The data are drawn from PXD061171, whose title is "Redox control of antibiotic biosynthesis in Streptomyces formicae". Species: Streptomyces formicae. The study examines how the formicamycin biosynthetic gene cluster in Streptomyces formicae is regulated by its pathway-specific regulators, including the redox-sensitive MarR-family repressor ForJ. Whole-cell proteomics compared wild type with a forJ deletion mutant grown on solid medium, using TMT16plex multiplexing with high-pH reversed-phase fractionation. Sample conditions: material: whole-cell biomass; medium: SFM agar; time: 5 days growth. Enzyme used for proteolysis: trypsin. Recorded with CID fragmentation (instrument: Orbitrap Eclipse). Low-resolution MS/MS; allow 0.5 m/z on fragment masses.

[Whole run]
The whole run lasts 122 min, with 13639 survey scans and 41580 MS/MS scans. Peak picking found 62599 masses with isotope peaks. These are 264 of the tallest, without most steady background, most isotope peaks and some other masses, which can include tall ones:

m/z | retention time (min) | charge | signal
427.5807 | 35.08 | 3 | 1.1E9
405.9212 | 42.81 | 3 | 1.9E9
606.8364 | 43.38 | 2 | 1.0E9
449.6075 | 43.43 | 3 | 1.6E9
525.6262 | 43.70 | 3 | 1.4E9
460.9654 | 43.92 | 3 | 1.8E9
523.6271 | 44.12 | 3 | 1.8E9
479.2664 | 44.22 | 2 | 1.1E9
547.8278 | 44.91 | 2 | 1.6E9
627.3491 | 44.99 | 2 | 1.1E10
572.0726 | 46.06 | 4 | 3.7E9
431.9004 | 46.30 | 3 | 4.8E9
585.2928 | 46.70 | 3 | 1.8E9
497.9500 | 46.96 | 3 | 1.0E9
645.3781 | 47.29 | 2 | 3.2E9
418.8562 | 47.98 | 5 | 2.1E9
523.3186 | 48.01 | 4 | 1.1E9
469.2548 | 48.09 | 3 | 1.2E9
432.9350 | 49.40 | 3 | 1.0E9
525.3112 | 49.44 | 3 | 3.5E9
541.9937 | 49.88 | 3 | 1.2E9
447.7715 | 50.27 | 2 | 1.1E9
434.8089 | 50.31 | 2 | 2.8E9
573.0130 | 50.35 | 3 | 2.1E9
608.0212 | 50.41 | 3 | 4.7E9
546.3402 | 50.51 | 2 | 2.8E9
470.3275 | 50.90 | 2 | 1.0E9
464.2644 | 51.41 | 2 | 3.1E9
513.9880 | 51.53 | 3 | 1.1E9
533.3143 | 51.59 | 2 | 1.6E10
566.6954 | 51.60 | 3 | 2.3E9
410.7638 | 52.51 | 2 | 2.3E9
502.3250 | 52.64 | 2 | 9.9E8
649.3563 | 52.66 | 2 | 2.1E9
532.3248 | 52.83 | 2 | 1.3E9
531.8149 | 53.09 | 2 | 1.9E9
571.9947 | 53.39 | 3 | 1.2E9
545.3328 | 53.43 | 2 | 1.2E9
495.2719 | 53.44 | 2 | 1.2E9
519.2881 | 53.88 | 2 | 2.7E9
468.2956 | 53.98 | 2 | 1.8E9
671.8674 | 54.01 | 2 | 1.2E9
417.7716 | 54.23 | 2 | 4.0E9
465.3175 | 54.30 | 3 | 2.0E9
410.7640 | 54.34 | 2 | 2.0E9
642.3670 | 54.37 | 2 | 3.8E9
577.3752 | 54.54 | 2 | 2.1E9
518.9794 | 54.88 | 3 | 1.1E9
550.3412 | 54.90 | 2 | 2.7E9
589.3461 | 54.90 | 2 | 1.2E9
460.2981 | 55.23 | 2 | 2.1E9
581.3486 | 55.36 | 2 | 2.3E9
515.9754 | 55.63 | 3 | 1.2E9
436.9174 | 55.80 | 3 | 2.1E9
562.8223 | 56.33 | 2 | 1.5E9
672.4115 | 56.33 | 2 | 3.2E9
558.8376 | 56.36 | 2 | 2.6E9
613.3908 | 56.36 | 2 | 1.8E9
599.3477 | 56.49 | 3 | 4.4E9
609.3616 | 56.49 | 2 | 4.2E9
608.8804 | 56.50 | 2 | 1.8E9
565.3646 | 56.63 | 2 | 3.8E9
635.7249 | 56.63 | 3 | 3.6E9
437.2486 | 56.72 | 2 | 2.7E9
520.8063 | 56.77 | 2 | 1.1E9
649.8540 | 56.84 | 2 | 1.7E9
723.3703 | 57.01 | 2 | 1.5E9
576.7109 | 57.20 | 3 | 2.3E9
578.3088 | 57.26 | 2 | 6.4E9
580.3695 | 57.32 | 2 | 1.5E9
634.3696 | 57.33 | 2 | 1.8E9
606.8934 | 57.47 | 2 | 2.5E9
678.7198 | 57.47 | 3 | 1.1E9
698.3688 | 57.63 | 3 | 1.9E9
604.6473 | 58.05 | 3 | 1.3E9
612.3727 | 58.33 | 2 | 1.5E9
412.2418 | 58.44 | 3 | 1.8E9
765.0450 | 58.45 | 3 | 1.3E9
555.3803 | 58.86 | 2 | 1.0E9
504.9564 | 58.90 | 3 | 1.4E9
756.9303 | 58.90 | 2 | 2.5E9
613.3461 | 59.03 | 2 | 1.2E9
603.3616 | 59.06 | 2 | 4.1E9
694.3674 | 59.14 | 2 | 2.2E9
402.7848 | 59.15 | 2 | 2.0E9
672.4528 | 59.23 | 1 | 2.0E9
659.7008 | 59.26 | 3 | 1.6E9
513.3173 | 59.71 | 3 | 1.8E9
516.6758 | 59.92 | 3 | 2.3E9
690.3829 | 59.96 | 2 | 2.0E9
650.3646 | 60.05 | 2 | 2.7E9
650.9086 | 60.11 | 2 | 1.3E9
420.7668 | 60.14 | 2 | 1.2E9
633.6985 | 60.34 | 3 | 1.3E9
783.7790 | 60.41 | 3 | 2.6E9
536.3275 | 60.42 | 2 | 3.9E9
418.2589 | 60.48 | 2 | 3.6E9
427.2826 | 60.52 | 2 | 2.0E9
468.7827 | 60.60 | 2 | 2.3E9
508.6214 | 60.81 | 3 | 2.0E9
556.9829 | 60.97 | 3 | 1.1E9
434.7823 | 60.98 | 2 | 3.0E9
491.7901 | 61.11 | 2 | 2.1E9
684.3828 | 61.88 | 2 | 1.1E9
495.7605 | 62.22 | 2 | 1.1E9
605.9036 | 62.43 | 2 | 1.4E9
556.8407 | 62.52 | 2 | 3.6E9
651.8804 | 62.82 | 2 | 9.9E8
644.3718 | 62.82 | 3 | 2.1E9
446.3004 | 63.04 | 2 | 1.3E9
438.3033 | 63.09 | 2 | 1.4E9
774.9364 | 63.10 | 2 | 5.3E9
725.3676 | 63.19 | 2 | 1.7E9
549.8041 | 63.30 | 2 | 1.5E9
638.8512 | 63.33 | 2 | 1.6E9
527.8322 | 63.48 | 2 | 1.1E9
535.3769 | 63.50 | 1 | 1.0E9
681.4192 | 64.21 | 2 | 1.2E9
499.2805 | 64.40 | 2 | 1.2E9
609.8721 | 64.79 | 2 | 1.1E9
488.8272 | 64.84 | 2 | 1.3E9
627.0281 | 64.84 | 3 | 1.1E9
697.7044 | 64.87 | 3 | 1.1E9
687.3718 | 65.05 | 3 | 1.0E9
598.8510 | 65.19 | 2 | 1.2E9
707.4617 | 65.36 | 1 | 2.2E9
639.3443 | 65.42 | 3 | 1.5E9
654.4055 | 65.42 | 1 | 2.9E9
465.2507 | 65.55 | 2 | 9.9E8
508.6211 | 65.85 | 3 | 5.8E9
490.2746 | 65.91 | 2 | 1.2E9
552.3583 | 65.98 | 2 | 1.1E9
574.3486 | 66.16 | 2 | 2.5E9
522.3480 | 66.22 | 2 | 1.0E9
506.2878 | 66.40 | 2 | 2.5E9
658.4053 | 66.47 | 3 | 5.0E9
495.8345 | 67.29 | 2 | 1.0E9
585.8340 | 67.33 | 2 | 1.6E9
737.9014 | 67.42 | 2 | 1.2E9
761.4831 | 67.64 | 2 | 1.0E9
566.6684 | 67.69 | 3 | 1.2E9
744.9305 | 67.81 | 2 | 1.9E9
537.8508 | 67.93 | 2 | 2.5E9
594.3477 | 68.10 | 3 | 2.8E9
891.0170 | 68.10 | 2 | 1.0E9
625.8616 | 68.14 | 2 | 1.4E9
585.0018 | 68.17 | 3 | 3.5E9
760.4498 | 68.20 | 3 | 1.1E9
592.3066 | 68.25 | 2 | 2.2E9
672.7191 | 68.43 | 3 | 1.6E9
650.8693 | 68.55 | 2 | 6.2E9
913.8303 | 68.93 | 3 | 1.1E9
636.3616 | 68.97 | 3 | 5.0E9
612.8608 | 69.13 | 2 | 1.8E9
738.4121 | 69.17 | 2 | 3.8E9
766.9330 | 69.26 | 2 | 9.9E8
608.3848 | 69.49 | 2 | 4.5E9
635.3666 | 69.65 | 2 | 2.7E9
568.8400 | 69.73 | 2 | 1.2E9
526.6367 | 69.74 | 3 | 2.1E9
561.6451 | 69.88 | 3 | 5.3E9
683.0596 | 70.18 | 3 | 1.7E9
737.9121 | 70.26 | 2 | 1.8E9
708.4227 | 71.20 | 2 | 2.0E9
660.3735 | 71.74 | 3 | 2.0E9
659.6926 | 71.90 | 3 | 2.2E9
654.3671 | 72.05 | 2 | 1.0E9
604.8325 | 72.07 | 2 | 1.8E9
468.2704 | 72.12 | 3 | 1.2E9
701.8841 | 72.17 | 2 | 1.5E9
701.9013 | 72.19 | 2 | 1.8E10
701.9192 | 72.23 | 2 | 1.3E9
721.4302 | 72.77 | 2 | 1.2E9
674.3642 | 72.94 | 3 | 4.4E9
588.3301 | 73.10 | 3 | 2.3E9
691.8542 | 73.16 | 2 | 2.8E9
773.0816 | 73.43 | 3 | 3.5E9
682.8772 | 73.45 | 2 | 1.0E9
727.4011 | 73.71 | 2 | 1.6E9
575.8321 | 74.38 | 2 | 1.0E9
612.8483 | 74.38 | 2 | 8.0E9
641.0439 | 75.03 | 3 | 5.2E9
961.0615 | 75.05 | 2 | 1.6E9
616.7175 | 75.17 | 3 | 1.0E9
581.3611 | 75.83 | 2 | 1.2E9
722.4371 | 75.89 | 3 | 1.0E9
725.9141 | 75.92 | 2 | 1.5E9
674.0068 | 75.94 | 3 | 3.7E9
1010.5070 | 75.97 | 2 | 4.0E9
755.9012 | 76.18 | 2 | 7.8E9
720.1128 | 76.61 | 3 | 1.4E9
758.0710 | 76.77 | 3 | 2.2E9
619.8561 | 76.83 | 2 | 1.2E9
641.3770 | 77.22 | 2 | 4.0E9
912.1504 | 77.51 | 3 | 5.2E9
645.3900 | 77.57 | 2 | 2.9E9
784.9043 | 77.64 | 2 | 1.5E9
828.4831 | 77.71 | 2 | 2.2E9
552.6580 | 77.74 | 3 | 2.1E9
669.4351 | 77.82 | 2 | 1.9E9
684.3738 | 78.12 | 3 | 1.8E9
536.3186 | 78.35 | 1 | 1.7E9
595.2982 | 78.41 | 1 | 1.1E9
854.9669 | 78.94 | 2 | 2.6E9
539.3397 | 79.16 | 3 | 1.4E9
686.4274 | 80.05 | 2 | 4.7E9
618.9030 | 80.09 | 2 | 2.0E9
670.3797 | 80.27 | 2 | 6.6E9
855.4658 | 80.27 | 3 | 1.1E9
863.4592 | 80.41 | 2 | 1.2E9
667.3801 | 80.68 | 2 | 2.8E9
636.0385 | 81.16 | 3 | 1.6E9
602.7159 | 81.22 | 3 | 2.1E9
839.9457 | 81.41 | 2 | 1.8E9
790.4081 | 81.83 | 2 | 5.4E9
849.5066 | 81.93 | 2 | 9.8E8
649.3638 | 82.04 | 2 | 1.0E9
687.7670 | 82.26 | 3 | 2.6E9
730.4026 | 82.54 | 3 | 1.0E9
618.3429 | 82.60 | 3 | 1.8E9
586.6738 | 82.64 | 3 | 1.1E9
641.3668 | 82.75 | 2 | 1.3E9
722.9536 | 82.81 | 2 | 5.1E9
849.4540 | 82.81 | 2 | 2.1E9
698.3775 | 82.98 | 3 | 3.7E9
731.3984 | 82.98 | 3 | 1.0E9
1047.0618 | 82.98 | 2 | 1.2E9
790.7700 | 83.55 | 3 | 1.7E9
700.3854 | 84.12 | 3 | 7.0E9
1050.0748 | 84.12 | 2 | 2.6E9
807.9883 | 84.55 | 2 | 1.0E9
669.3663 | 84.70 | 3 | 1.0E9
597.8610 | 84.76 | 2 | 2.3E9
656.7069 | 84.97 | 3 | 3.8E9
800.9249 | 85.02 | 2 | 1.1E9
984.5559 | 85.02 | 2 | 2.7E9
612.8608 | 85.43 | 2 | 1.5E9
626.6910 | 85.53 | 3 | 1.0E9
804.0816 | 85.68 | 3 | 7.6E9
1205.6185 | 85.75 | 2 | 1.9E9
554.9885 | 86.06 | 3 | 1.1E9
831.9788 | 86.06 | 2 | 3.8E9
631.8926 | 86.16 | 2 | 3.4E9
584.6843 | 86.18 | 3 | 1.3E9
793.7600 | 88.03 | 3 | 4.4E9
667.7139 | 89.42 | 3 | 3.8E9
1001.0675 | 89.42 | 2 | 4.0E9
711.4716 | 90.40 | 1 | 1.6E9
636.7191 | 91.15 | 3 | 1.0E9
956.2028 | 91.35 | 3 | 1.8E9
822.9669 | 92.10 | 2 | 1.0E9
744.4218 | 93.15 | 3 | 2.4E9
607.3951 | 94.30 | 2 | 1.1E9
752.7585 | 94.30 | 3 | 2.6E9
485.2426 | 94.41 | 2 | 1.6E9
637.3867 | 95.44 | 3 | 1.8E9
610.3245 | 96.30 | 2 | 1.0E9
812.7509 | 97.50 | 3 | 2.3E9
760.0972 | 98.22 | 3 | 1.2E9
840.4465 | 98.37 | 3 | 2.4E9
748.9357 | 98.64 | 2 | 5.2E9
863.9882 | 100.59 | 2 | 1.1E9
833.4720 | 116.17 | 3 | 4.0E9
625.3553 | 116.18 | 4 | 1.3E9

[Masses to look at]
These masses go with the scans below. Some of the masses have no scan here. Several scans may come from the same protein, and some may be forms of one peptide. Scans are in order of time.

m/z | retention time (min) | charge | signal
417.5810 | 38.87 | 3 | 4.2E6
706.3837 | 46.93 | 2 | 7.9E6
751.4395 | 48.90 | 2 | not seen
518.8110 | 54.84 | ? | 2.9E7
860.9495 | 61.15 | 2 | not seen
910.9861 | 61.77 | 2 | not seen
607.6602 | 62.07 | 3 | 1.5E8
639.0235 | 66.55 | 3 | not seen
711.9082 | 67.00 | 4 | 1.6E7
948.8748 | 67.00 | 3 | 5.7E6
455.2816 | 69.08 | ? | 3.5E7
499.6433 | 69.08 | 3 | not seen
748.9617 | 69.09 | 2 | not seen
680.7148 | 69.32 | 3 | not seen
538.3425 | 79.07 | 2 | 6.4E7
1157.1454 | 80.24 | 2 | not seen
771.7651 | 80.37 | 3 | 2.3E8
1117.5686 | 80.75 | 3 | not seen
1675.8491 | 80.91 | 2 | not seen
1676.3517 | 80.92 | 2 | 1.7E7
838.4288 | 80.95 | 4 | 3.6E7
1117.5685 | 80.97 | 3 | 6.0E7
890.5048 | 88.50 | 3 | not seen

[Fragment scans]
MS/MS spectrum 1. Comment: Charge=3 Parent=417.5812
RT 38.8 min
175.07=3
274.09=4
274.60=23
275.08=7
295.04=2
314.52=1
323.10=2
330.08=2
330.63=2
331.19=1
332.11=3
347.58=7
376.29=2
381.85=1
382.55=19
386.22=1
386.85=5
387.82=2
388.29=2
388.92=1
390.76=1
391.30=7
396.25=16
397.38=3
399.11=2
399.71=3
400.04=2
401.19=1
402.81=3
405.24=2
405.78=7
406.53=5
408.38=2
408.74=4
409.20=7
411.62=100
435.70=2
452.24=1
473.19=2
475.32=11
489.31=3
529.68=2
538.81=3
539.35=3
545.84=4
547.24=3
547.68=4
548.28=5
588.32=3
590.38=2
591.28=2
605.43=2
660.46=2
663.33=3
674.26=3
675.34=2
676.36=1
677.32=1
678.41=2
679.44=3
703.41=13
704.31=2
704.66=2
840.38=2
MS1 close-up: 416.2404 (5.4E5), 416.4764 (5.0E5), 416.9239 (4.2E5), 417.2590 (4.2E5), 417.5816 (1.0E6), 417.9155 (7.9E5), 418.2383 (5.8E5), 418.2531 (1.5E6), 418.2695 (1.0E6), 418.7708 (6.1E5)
Ranking:
#1 [TMTpro]-AVLDHHVR | almost certain
Labelled peaks:
175.07  y1
274.09  y2
274.60  y4++
332.11  y5++
411.62  p-H2O+++
475.32  b2
489.31  b6++
538.81  b7++
548.28  y4
588.32  b3
663.33  y5
703.41  b4
704.31  b4 13C

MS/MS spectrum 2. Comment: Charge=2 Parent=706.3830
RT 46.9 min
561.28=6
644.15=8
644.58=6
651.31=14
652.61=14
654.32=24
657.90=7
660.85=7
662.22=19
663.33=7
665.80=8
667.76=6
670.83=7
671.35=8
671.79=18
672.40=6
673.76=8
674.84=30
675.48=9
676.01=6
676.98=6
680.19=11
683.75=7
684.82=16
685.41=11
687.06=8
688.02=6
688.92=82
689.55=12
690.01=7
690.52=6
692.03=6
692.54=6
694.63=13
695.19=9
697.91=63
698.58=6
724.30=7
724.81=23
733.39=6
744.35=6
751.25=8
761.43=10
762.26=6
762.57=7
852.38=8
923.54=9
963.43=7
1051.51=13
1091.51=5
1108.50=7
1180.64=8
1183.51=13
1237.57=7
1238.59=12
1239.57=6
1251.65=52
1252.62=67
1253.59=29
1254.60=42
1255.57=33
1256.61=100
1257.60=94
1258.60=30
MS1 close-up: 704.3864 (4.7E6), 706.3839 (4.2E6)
Ranking:
#1 [TMTpro]-GGAATVGGSQFR | about even
Labelled peaks:
561.28  b4
651.31  y6
662.22  b5
663.33  b5 13C
761.43  b6
762.26  b6 13C
1237.57  b11

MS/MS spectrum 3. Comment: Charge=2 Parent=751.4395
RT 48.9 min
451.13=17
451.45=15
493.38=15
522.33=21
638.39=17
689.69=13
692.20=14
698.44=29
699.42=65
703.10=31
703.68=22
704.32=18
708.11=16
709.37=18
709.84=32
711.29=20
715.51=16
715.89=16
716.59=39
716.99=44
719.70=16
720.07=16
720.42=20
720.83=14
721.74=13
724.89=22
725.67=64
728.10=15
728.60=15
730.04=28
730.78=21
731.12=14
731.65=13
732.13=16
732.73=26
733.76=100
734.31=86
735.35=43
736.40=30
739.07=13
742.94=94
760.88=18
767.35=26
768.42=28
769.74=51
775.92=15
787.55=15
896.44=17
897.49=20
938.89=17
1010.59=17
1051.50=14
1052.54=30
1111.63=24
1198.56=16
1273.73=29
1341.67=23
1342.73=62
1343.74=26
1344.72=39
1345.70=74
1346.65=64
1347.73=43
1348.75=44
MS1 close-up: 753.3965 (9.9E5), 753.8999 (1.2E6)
Ranking:
#1 [TMTpro]-STLESSAAK[TMTpro] | about even
Labelled peaks:
451.13  y1
493.38  b2
522.33  y2
767.35  y5
896.44  y6
1051.50  b8

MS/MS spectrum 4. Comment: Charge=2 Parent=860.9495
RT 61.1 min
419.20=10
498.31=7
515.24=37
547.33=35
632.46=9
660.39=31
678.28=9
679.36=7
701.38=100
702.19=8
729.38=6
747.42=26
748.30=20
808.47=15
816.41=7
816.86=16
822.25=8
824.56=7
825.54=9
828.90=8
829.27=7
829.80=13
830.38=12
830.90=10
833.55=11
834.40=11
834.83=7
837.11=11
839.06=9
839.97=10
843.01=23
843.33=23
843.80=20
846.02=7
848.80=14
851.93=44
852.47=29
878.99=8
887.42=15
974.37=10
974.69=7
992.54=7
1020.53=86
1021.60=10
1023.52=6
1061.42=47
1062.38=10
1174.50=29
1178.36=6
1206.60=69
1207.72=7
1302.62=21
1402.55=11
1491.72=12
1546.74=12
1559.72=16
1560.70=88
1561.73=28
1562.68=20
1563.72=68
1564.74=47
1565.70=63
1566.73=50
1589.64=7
Ranking:
#1 [TMTpro]-NQISSGEWPVGSR | almost certain
Labelled peaks:
419.20  b1
498.31  y5-NH3
515.24  y5
547.33  b2
632.46  a3
660.39  b3
701.38  y6
702.19  y6 13C
729.38  b4-H2O
747.42  b4
816.41  b5-H2O
830.38  y7
851.93  p-H2O++
887.42  y8
974.37  y9
992.54  a7
1020.53  b7
1021.60  b7 13C
1061.42  y10
1062.38  y10 13C
1174.50  y11
1206.60  b8
1207.72  b8 13C
1302.62  y12
1546.74  b12

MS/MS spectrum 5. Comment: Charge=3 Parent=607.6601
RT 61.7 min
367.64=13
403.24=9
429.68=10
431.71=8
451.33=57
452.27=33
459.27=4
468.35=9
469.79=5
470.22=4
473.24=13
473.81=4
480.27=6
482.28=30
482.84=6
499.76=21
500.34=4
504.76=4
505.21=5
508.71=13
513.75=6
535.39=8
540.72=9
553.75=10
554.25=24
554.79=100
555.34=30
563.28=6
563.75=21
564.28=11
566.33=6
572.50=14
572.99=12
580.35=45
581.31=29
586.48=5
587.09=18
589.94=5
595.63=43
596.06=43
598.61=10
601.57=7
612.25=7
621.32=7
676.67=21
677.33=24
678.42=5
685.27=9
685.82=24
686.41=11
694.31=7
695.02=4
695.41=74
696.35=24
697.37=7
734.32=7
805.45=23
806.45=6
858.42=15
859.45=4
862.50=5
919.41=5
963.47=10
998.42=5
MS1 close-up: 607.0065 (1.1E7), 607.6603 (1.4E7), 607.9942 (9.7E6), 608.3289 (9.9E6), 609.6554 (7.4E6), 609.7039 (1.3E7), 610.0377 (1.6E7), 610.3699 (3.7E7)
Ranking:
#1 [TMTpro]-FPQGAGTYDEK[TMTpro] | almost certain
Labelled peaks:
403.24  b5++
429.68  y4++
431.71  b6++
451.33  y1
473.24  b7-H2O++
480.27  y5++
482.28  b7++
499.76  y6-H2O++
508.71  y6++
554.79  b8-H2O++
563.28  y2-NH3
563.75  b8++ or y8-H2O++
572.99  y8++
580.35  y2
612.25  b9-H2O++
621.32  b9++
677.33  b3 or y3-H2O
685.27  y10++
695.41  y3
696.35  y3 13C
734.32  b4
805.45  b5
806.45  b5 13C
858.42  y4
859.45  y4 13C
862.50  b6
963.47  b7

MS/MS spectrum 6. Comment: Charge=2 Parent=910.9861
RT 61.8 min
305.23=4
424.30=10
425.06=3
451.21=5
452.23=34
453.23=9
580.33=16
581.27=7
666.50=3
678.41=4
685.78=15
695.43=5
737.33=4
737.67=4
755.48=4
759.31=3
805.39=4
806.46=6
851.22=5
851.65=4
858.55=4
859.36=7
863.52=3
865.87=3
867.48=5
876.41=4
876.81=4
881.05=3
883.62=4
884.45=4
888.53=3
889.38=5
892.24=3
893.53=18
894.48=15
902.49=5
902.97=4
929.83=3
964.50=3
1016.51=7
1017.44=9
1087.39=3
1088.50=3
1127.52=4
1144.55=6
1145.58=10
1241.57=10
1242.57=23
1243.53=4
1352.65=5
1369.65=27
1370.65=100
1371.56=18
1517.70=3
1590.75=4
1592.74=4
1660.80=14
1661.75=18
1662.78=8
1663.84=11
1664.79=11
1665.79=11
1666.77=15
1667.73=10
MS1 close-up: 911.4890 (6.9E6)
Same neutral mass as scan 5, in a different charge state and at about the same time. Shared peaks include that scan's b5, y1, y2, y3 and y4.
Ranking:
#1 [TMTpro]-FPQGAGTYDEK[TMTpro] | almost certain
Labelled peaks:
424.30  a1
451.21  y1
452.23  b1
453.23  b1 13C
580.33  y2
581.27  y2 13C
678.41  y3-NH3
685.78  y10++
695.43  y3
805.39  b5
858.55  y4
1016.51  y6
1087.39  y7
1127.52  y8-NH3
1144.55  y8
1241.57  b9
1369.65  y10
1370.65  b10
1371.56  b10 13C

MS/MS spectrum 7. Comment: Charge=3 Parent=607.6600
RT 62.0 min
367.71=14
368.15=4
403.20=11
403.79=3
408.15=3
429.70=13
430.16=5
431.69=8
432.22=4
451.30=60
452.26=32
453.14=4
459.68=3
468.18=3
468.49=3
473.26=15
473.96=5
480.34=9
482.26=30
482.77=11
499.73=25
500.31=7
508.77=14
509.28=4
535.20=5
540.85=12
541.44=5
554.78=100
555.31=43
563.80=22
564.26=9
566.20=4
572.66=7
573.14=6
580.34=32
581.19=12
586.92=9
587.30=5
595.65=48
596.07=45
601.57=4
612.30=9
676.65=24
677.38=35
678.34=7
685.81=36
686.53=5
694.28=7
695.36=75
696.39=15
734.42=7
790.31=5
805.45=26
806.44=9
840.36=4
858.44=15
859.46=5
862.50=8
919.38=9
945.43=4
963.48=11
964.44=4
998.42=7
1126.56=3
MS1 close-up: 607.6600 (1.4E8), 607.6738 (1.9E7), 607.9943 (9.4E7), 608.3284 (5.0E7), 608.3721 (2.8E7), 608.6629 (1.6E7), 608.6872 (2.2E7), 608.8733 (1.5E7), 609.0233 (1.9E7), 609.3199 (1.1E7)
The same precursor as scan 5 and at about the same time. Shared peaks include scan 5's b7++, y1, y2, y3, y4, y4++, y5++ and y6++.
Ranking:
#1 [TMTpro]-FPQGAGTYDEK[TMTpro] | almost certain
Labelled peaks:
367.71  b4++
403.20  b5++
429.70  y4++
431.69  b6++
451.30  y1
473.26  b7-H2O++
480.34  y5++
482.26  b7++
499.73  y6-H2O++
508.77  y6++
554.78  b8-H2O++
563.80  b8++ or y8-H2O++
580.34  y2
581.19  y2 13C
612.30  b9-H2O++
677.38  b3
685.81  b10++ or y10++
695.36  y3
696.39  y3 13C
734.42  b4
805.45  b5
806.44  b5 13C
840.36  y4-H2O
858.44  y4
859.46  y4 13C
862.50  b6
963.48  b7
964.44  b7 13C
1126.56  b8

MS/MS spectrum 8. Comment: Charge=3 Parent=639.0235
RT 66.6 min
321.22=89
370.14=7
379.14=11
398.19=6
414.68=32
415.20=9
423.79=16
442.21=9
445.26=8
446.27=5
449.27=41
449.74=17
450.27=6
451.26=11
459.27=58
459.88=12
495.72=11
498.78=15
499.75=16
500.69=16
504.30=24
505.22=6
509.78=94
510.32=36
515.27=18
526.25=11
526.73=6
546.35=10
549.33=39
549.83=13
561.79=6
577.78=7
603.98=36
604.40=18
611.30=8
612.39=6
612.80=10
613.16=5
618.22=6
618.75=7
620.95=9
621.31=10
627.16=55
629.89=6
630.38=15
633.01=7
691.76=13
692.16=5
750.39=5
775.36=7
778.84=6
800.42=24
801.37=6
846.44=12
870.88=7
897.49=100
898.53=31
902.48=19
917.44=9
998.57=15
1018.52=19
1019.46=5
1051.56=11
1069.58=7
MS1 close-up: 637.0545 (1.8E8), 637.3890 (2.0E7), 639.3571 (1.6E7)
Ranking:
#1 [TMTpro]-AQPSSAATPGLDVGALR | almost certain
Labelled peaks:
398.19  y4-H2O
449.27  y9++
459.27  b7++
499.75  y10++
504.30  b2
505.22  b2 13C
509.78  b8++
515.27  y5
526.25  y11-H2O++
549.33  b9-H2O++
561.79  y12-H2O++
577.78  b10-H2O++
630.38  y6
633.01  p-H2O+++
750.39  b13++
775.36  b5
778.84  b14++
800.42  y8
801.37  y8 13C
846.44  b6
870.88  b16++
897.49  y9
898.53  y9 13C
917.44  b7
998.57  y10
1018.52  b8
1019.46  b8 13C
1051.56  y11-H2O
1069.58  y11

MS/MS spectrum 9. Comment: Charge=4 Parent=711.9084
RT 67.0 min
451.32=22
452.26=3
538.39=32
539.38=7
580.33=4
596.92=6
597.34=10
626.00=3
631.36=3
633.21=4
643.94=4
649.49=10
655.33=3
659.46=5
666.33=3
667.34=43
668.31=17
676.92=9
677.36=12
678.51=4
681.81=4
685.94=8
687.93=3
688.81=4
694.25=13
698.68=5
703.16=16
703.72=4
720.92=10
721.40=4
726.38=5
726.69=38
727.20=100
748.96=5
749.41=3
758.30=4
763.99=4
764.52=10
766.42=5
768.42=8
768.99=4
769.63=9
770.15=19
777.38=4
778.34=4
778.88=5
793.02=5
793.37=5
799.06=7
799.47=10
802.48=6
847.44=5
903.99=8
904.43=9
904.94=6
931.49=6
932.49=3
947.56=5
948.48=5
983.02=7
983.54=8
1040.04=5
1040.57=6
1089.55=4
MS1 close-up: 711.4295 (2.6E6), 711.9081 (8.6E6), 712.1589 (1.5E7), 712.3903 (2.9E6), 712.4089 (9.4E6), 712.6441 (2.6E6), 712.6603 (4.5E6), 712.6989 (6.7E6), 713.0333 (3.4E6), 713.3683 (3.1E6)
Ranking:
#1 [TMTpro]-VAVEVEDGK[TMTpro]GTLSANVESK[TMTpro] | almost certain
Labelled peaks:
451.32  y1
452.26  y1 13C
538.39  y2
539.38  y2 13C
649.49  y3-H2O
655.33  y10++
667.34  y3
668.31  y3 13C
703.16  b4
766.42  y4
768.42  b9++
802.48  b5
904.43  b12++
931.49  b6
932.49  b6 13C
947.56  b13++
983.54  b14++

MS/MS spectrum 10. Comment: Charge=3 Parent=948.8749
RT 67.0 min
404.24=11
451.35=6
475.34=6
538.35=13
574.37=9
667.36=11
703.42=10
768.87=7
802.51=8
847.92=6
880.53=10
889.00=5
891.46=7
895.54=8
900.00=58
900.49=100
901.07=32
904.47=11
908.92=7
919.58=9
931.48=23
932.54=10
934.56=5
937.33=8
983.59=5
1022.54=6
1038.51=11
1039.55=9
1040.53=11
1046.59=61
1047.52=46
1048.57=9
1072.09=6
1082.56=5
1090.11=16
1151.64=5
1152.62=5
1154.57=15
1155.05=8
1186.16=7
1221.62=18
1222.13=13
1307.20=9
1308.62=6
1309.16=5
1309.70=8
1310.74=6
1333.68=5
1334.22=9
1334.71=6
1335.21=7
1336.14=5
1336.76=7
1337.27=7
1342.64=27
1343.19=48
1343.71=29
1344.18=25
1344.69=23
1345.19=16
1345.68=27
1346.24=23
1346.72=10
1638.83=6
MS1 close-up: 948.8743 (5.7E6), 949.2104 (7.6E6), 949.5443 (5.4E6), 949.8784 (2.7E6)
The same neutral mass as scan 9, at another charge and at about the same time. Shared peaks include scan 9's b4, b5, b6, b9++, b12++, y1, y2 and y3.
Ranking:
#1 [TMTpro]-VAVEVEDGK[TMTpro]GTLSANVESK[TMTpro] | almost certain
Labelled peaks:
404.24  b1
451.35  y1
475.34  b2
538.35  y2
574.37  b3
667.36  y3
703.42  b4
768.87  b9++
802.51  b5
847.92  b11++
880.53  y5
900.49  y12++
904.47  b12++
931.48  b6
932.54  b6 13C
934.56  y6-NH3
1022.54  y14++
1038.51  y7
1039.55  y7 13C
1040.53  b15++
1046.59  b7
1047.52  b7 13C
1072.09  y15++
1090.11  b16++
1151.64  y8
1154.57  b17++
1221.62  y18++
1309.70  y10
1310.74  y10 13C

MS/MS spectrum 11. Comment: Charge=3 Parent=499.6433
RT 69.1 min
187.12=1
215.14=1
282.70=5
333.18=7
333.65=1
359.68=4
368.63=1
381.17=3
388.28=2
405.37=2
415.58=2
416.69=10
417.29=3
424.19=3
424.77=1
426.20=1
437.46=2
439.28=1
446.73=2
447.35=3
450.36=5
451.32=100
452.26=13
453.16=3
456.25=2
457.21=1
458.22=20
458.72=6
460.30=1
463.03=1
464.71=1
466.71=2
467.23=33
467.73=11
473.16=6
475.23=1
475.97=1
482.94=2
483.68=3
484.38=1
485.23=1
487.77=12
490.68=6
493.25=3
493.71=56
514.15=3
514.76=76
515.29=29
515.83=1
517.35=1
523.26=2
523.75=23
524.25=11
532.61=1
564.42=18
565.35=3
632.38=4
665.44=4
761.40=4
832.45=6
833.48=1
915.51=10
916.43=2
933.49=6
Ranking:
#1 [TMTpro]-IVDEATLK[TMTpro] | almost certain
Labelled peaks:
282.70  y2++
333.18  y3++
359.68  y4-H2O++
381.17  b4++
416.69  b5++
451.32  y1
452.26  y1 13C
458.22  b6-H2O++
467.23  b6++
490.68  y6++
493.71  p-H2O+++
514.76  b7-H2O++
523.75  b7++
564.42  y2
565.35  y2 13C
632.38  b3
665.44  y3
761.40  b4
832.45  b5
833.48  b5 13C
915.51  b6-H2O
916.43  b6-H2O 13C
933.49  b6

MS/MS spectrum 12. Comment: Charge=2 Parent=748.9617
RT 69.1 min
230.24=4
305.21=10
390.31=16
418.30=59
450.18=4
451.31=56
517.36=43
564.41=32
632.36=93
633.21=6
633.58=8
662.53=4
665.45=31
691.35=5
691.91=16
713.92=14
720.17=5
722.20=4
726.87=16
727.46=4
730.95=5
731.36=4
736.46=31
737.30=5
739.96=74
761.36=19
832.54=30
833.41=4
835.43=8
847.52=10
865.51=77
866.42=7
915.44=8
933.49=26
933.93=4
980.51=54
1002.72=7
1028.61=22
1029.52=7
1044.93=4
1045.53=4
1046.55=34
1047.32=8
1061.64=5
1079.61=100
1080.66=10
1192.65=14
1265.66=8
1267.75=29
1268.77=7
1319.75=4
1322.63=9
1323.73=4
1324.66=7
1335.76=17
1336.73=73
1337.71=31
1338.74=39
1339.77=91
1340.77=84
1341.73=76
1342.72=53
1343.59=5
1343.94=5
The same neutral mass as scan 11, in a different charge state and at about the same time. Recurring here: that scan's b3, b4, b5, b6, y1, y2 and y3.
Ranking:
#1 [TMTpro]-IVDEATLK[TMTpro] | almost certain
Labelled peaks:
390.31  a1
418.30  b1
451.31  y1
517.36  b2
564.41  y2
632.36  b3
633.21  b3 13C
665.45  y3
736.46  y4
737.30  y4 13C
739.96  p-H2O++
761.36  b4
832.54  b5
833.41  b5 13C
847.52  y5-H2O
865.51  y5
866.42  y5 13C
915.44  b6-H2O
933.49  b6
980.51  y6
1028.61  b7-H2O
1029.52  b7-H2O 13C
1046.55  b7
1061.64  y7-H2O
1079.61  y7
1080.66  y7 13C

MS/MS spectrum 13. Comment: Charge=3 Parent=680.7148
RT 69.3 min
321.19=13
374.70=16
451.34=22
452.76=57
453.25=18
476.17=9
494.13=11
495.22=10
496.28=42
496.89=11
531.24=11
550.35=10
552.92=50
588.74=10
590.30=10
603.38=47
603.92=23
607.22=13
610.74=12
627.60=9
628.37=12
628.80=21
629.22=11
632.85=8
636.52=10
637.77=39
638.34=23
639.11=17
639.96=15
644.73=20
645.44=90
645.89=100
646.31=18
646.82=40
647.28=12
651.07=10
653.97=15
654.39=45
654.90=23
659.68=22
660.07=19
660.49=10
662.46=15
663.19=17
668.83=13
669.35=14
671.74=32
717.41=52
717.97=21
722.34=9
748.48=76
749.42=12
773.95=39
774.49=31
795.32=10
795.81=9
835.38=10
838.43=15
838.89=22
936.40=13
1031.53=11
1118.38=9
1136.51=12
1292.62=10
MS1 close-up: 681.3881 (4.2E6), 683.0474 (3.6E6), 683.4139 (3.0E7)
Ranking:
#1 GGSYELDLTISRPTVK[TMTpro] | almost certain
Labelled peaks:
451.34  y1
452.76  y5++
476.17  b5-H2O
494.13  b5
496.28  y6++
550.35  y2
552.92  y7++
603.38  y8++
607.22  b6
660.07  y9++
717.41  y10++
722.34  b7
748.48  y4
749.42  y4 13C
773.95  y11++
795.32  b15++
835.38  b8
838.89  y12++
936.40  b9
1031.53  b10-H2O
1136.51  b11
1292.62  b12

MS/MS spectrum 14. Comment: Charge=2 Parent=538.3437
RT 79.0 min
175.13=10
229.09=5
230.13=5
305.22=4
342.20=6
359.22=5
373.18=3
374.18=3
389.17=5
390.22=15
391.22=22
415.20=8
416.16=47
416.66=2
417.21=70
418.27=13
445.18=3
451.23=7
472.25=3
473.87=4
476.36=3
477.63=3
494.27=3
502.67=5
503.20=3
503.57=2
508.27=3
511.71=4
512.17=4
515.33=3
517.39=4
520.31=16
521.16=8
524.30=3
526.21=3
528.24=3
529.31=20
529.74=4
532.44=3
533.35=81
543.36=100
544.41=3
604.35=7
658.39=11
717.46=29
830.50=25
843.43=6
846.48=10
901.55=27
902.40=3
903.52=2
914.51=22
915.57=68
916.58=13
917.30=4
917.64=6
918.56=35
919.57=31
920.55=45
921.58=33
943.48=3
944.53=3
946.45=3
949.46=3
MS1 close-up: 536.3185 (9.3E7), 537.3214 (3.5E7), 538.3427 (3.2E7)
Ranking:
#1 [TMTpro]-LDALLAR | almost certain
Labelled peaks:
175.13  y1
229.09  y2-NH3
342.20  y3-NH3
359.22  y3
390.22  a1
418.27  b1
472.25  y4
515.33  b2-H2O
529.31  p-H2O++
533.35  b2
543.36  y5
544.41  y5 13C
604.35  b3
658.39  y6
717.46  b4
830.50  b5
901.55  b6
902.40  b6 13C

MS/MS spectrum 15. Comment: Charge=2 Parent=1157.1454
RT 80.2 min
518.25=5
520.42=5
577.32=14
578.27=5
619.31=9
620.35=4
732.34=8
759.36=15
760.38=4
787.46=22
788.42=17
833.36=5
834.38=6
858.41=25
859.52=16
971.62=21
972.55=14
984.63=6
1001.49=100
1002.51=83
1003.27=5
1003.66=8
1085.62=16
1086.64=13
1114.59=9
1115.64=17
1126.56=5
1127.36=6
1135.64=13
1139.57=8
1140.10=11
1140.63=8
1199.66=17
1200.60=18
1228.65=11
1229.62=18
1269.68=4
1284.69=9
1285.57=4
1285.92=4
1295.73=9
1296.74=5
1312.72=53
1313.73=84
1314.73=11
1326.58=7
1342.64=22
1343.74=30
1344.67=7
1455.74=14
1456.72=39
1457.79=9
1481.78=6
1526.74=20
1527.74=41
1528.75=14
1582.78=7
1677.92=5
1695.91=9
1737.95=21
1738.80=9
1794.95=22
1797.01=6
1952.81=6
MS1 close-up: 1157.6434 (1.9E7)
Ranking:
#1 [TMTpro]-GGTGPIALNNLPATLTSQGAR | almost certain
Labelled peaks:
518.25  y5
520.42  b3
577.32  b4
578.27  b4 13C
619.31  y6
620.35  y6 13C
732.34  y7
759.36  a6
787.46  b6
833.36  y8
858.41  b7
859.52  b7 13C
971.62  b8
972.55  b8 13C
1001.49  y10
1085.62  b9
1086.64  b9 13C
1114.59  y11
1199.66  b10
1228.65  y12
1284.69  a11
1295.73  b11-NH3
1296.74  b11-NH3 13C
1312.72  b11
1342.64  y13
1455.74  y14
1526.74  y15
1677.92  b15-NH3

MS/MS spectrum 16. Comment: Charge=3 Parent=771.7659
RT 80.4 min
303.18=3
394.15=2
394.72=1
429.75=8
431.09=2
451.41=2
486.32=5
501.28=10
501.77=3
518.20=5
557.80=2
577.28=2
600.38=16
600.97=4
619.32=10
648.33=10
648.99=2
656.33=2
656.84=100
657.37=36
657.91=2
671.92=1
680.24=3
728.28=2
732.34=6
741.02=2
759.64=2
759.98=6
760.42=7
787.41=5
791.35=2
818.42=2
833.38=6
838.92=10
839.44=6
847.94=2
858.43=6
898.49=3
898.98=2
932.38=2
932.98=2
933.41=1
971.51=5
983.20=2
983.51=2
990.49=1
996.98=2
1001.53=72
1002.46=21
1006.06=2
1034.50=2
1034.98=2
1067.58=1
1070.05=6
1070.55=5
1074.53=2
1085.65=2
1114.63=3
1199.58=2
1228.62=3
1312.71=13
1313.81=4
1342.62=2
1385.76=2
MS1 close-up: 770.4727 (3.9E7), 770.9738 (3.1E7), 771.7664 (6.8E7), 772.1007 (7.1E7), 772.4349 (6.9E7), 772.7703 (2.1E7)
The same neutral mass as scan 15, in a different charge state and at about the same time. The peaks in common include that scan's y5, y6, y7, y8, y10, y11, y12 and y13.
Ranking:
#1 [TMTpro]-GGTGPIALNNLPATLTSQGAR | almost certain
Labelled peaks:
303.18  y3
429.75  b7++
501.28  y10++
518.20  y5
577.28  b4
600.38  b10++
619.32  y6
648.33  b11-H2O++ or b11-NH3++
656.33  b5-H2O
656.84  b11++
728.28  y14++
732.34  y7
741.02  b13++
787.41  b6
833.38  y8
838.92  b15-H2O++
858.43  b7
898.49  b16++
971.51  b8
1001.53  y10
1002.46  y10 13C
1034.50  b19++
1070.05  b20++
1085.65  b9
1114.63  y11
1199.58  b10
1228.62  y12
1312.71  b11
1313.81  b11 13C
1342.62  y13

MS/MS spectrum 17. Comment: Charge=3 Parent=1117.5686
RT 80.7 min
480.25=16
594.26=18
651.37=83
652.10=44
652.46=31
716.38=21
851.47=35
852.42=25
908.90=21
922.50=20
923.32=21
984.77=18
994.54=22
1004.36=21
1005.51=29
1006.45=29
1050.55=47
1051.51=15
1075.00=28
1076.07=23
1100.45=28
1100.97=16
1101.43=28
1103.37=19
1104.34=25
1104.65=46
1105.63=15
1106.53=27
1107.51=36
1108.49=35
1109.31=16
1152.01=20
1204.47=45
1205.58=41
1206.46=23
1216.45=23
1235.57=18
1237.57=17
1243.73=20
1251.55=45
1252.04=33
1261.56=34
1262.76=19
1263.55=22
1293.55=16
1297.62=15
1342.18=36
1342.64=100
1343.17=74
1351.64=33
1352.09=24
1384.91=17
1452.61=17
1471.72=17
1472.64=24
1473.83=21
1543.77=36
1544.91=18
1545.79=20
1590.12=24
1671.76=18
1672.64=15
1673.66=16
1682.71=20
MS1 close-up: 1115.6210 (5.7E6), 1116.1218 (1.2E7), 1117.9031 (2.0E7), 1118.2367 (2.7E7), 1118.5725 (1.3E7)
Ranking:
#1 [TMTpro]-SSFQSYVTGPIAQGSSTLQGGAATVGGSQFR | highly likely
Labelled peaks:
594.26  y5
651.37  y6
851.47  y8
922.50  y9
1004.36  b6
1050.55  y11
1051.51  y11 13C
1103.37  b7
1107.51  y12
1204.47  b8
1205.58  b8 13C
1235.57  y13
1243.73  b9-H2O
1261.56  b9
1262.76  b9 13C
1471.72  b11

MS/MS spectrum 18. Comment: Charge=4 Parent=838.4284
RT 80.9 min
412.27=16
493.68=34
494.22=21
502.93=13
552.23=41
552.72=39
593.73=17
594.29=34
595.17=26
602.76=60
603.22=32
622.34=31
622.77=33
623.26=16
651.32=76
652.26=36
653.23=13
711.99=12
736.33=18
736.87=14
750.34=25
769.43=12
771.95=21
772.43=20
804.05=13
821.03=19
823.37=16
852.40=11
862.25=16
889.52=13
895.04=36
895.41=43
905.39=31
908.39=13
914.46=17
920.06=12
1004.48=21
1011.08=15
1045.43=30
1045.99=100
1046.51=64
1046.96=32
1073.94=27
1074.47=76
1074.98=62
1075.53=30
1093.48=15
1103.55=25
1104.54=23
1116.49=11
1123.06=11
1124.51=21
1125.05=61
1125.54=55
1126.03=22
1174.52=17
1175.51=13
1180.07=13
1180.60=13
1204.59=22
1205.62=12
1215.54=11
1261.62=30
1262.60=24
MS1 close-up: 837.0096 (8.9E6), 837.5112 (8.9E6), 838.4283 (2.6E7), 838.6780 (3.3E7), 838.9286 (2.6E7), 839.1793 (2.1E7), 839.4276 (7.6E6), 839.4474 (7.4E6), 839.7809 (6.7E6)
The same neutral mass as scan 17, in a different charge state and at about the same time. Shared peaks include that scan's b6, b7, b8, b9, y5 and y6.
Ranking:
#1 [TMTpro]-SSFQSYVTGPIAQGSSTLQGGAATVGGSQFR | highly likely
Labelled peaks:
594.29  y5
651.32  y6
652.26  y6 13C
736.33  b4-H2O or b11++
750.34  y7
823.37  b5-H2O
1004.48  b6
1045.99  y22++
1074.47  y23++
1103.55  b7
1123.06  b19++
1125.05  y24++
1174.52  y25++
1180.07  b21++
1204.59  b8
1205.62  b8 13C
1261.62  b9
1262.60  b9 13C

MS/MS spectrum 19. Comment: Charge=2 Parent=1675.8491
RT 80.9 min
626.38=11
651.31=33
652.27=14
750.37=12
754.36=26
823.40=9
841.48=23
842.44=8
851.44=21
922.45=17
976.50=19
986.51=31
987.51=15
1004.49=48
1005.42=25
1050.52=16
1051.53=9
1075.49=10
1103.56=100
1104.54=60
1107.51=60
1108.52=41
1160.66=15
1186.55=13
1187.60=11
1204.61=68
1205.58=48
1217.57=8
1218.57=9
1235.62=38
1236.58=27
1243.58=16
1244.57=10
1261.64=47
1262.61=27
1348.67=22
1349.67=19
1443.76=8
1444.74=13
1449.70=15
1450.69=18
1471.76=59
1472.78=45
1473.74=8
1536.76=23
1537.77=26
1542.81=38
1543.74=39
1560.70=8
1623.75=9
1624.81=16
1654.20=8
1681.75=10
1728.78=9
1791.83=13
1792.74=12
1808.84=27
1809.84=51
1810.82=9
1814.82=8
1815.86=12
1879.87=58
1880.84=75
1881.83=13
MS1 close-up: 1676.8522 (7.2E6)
Same neutral mass as scan 17, at another charge and at about the same time. Shared peaks include scan 17's b9, b11, y6, y8, y9, y11, y12 and y13.
Ranking:
#1 [TMTpro]-SSFQSYVTGPIAQGSSTLQGGAATVGGSQFR | almost certain
Labelled peaks:
626.38  b3
651.31  y6
652.27  y6 13C
750.37  y7
754.36  b4
823.40  b5-H2O
841.48  b5
842.44  b5 13C
851.44  y8
922.45  y9
976.50  a6 or y10-NH3
986.51  b6-H2O
1004.49  b6
1005.42  b6 13C
1050.52  y11
1051.53  y11 13C
1075.49  a7
1103.56  b7
1104.54  b7 13C
1107.51  y12
1108.52  y12 13C
1186.55  b8-H2O
1204.61  b8
1205.58  b8 13C
1217.57  y13-H2O
1218.57  y13-NH3
1235.62  y13
1236.58  y13 13C
1243.58  b9-H2O
1261.64  b9
1262.61  b9 13C
1348.67  y14
1349.67  y14 13C
1443.76  a11
1449.70  y15
1471.76  b11
1472.78  b11 13C
1536.76  y16
1537.77  y16 13C
1542.81  b12
1543.74  b12 13C
1623.75  y17
1791.83  y19-NH3
1792.74  y19-NH3 13C
1808.84  y19
1814.82  b15
1879.87  y20
1880.84  y20 13C

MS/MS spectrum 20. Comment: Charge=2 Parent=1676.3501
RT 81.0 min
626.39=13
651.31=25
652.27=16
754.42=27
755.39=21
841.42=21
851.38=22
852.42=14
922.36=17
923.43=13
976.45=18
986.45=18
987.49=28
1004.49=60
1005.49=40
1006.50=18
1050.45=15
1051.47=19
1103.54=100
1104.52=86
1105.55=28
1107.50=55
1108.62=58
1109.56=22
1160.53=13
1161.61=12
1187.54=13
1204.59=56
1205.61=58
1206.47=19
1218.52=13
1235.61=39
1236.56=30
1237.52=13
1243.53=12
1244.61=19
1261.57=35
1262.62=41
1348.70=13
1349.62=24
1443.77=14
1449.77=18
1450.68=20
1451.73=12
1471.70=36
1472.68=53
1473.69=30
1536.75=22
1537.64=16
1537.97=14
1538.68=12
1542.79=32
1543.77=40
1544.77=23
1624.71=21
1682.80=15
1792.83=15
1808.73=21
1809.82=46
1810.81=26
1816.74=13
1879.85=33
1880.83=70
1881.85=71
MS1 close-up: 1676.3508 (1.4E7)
Ranking:
#1 [TMTpro]-SSFQSYVTGPIAQGSSTLQGGAATVGGSQFR at M+1 | almost certain
Labelled peaks:
626.39  b3
651.31  y6
754.42  b4
841.42  b5
851.38  y8
852.42  y8 13C
922.36  y9
976.45  a6 or y10-NH3
986.45  b6-H2O
987.49  b6-NH3
1004.49  b6
1005.49  b6 13C
1050.45  y11
1103.54  b7
1104.52  b7 13C
1107.50  y12
1187.54  b8-NH3
1204.59  b8
1218.52  y13-NH3
1235.61  y13
1236.56  y13 13C
1243.53  b9-H2O
1244.61  b9-NH3
1261.57  b9
1348.70  y14
1443.77  a11
1449.77  y15
1450.68  y15 13C
1471.70  b11
1536.75  y16
1537.64  y16 13C
1542.79  b12
1808.73  y19
1879.85  y20

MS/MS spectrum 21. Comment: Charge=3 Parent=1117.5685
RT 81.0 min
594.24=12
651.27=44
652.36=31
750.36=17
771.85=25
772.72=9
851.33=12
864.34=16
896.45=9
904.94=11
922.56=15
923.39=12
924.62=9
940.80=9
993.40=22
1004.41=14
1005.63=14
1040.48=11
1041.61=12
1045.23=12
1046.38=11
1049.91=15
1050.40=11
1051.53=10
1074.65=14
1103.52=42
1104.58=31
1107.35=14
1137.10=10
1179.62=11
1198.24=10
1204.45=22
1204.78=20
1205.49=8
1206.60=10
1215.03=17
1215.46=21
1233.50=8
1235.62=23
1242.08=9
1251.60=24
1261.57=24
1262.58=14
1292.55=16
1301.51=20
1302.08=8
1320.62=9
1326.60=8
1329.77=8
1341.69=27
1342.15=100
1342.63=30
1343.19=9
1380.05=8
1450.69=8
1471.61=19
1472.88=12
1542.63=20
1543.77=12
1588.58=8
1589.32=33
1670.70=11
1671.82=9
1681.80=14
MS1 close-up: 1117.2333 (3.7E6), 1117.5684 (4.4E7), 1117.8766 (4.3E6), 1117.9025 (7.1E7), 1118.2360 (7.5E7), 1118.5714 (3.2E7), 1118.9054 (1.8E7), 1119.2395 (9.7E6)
The same neutral mass as scan 19, at another charge and at about the same time. The peaks in common include that scan's b12, y6, y7, y8, y9, y11, y12 and y13.
Ranking:
#1 [TMTpro]-SSFQSYVTGPIAQGSSTLQGGAATVGGSQFR | almost certain
Labelled peaks:
594.24  y5
651.27  y6
750.36  y7
851.33  y8
904.94  y19++
922.56  y9
940.80  y20++
993.40  y10
1004.41  b6
1050.40  y11
1103.52  b7
1104.58  b7 13C
1107.35  y12
1179.62  b21++
1204.45  b8
1215.46  b22++
1233.50  a9
1235.62  y13
1261.57  b9
1262.58  b9 13C
1301.51  b24++
1341.69  b10-NH3 or b25-H2O++
1542.63  b12
1543.77  b12 13C
1588.58  b30++
1670.70  b13
1671.82  b13 13C

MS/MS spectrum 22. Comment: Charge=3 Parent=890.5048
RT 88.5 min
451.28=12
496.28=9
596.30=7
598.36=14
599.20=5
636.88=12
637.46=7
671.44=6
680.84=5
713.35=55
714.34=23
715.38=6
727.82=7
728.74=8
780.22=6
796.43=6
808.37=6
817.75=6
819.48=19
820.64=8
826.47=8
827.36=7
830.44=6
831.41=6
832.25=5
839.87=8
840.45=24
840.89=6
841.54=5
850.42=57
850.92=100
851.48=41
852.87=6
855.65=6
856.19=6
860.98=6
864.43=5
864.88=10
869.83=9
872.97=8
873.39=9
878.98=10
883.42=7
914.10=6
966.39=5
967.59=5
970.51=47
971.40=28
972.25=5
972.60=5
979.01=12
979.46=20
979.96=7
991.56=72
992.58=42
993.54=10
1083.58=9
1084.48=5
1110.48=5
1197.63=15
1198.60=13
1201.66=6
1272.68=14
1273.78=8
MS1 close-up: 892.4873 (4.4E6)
Ranking:
#1 [TMTpro]-VTSTAQVPLASLNISGIDM[Oxidation]K[TMTpro] | almost certain
Labelled peaks:
451.28  y1
496.28  b7++
598.36  y2
599.20  y2 13C
636.88  b10++
671.44  b11-H2O++
713.35  y3
714.34  y3 13C
808.37  y4-H2O
826.47  y4
840.45  y13++
850.92  b14++
883.42  y5
970.51  y6
971.40  y6 13C
979.46  b17++
991.56  b7
992.58  b7 13C
1083.58  y7
1084.48  y7 13C
1197.63  y8
1198.60  y8 13C
1201.66  b9
1272.68  b10
1273.78  b10 13C

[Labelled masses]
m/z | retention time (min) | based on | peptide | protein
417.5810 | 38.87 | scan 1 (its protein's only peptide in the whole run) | [TMTpro]-AVLDHHVR | lnt (rests on one peptide)
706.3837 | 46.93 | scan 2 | [TMTpro]-GGAATVGGSQFR (only a guess) | Htaa domain-containing protein (A0A291Q726), if the peptide is right
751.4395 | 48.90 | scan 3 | [TMTpro]-STLESSAAK[TMTpro] (uncertain) | Putative biotin regulatory protein BioR (GntR family) (A0A291Q5H3), if the peptide is right
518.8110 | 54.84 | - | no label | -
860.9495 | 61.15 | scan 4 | [TMTpro]-NQISSGEWPVGSR | Putative biotin regulatory protein BioR (GntR family) (A0A291Q5H3)
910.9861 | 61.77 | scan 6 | [TMTpro]-FPQGAGTYDEK[TMTpro] | Htaa domain-containing protein (A0A291Q726)
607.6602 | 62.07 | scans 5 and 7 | [TMTpro]-FPQGAGTYDEK[TMTpro] | Htaa domain-containing protein (A0A291Q726)
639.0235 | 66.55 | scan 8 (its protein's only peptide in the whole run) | [TMTpro]-AQPSSAATPGLDVGALR | AAA+ ATPase domain-containing protein (A0A291QJ01) (rests on one peptide)
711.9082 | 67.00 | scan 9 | [TMTpro]-VAVEVEDGK[TMTpro]GTLSANVESK[TMTpro] | Htaa domain-containing protein (A0A291Q726)
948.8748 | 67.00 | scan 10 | [TMTpro]-VAVEVEDGK[TMTpro]GTLSANVESK[TMTpro] | Htaa domain-containing protein (A0A291Q726)
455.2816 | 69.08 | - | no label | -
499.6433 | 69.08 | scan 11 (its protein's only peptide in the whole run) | [TMTpro]-IVDEATLK[TMTpro] | Nicotinate phosphoribosyltransferase (A0A291Q9B2) (rests on one peptide)
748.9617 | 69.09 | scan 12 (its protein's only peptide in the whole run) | [TMTpro]-IVDEATLK[TMTpro] | Nicotinate phosphoribosyltransferase (A0A291Q9B2) (rests on one peptide)
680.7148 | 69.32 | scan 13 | GGSYELDLTISRPTVK[TMTpro] | Htaa domain-containing protein (A0A291Q726)
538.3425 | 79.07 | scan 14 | [TMTpro]-LDALLAR | Putative biotin regulatory protein BioR (GntR family) (A0A291Q5H3)
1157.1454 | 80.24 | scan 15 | [TMTpro]-GGTGPIALNNLPATLTSQGAR | Htaa domain-containing protein (A0A291Q726)
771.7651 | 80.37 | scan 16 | [TMTpro]-GGTGPIALNNLPATLTSQGAR | Htaa domain-containing protein (A0A291Q726)
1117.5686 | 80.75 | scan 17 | [TMTpro]-SSFQSYVTGPIAQGSSTLQGGAATVGGSQFR | Htaa domain-containing protein (A0A291Q726)
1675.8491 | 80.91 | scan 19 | [TMTpro]-SSFQSYVTGPIAQGSSTLQGGAATVGGSQFR | Htaa domain-containing protein (A0A291Q726)
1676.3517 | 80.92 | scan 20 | [TMTpro]-SSFQSYVTGPIAQGSSTLQGGAATVGGSQFR at M+1 | Htaa domain-containing protein (A0A291Q726)
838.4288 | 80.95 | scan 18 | [TMTpro]-SSFQSYVTGPIAQGSSTLQGGAATVGGSQFR | Htaa domain-containing protein (A0A291Q726)
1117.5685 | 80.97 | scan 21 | [TMTpro]-SSFQSYVTGPIAQGSSTLQGGAATVGGSQFR | Htaa domain-containing protein (A0A291Q726)
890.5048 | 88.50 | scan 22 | [TMTpro]-VTSTAQVPLASLNISGIDM[Oxidation]K[TMTpro] | Htaa domain-containing protein (A0A291Q726)

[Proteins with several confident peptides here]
- Scans 4 and 14: 2 peptides of Putative biotin regulatory protein BioR (GntR family) (KY5_1717, A0A291Q5H3). These scans cover residues 21-33 and 123-129 of its 224 residues. Scan 3 may belong here too.
- Scans 5, 6, 7, 9, 10, 13, 15, 16, 17, 18, 19, 20, 21 and 22: 6 peptides of Htaa domain-containing protein (KY5_2269c, A0A291Q726). These scans cover residues 50-80, 111-126, 148-188, 285-295 and 322-340 of its 485 residues. Scan 2 may belong here too.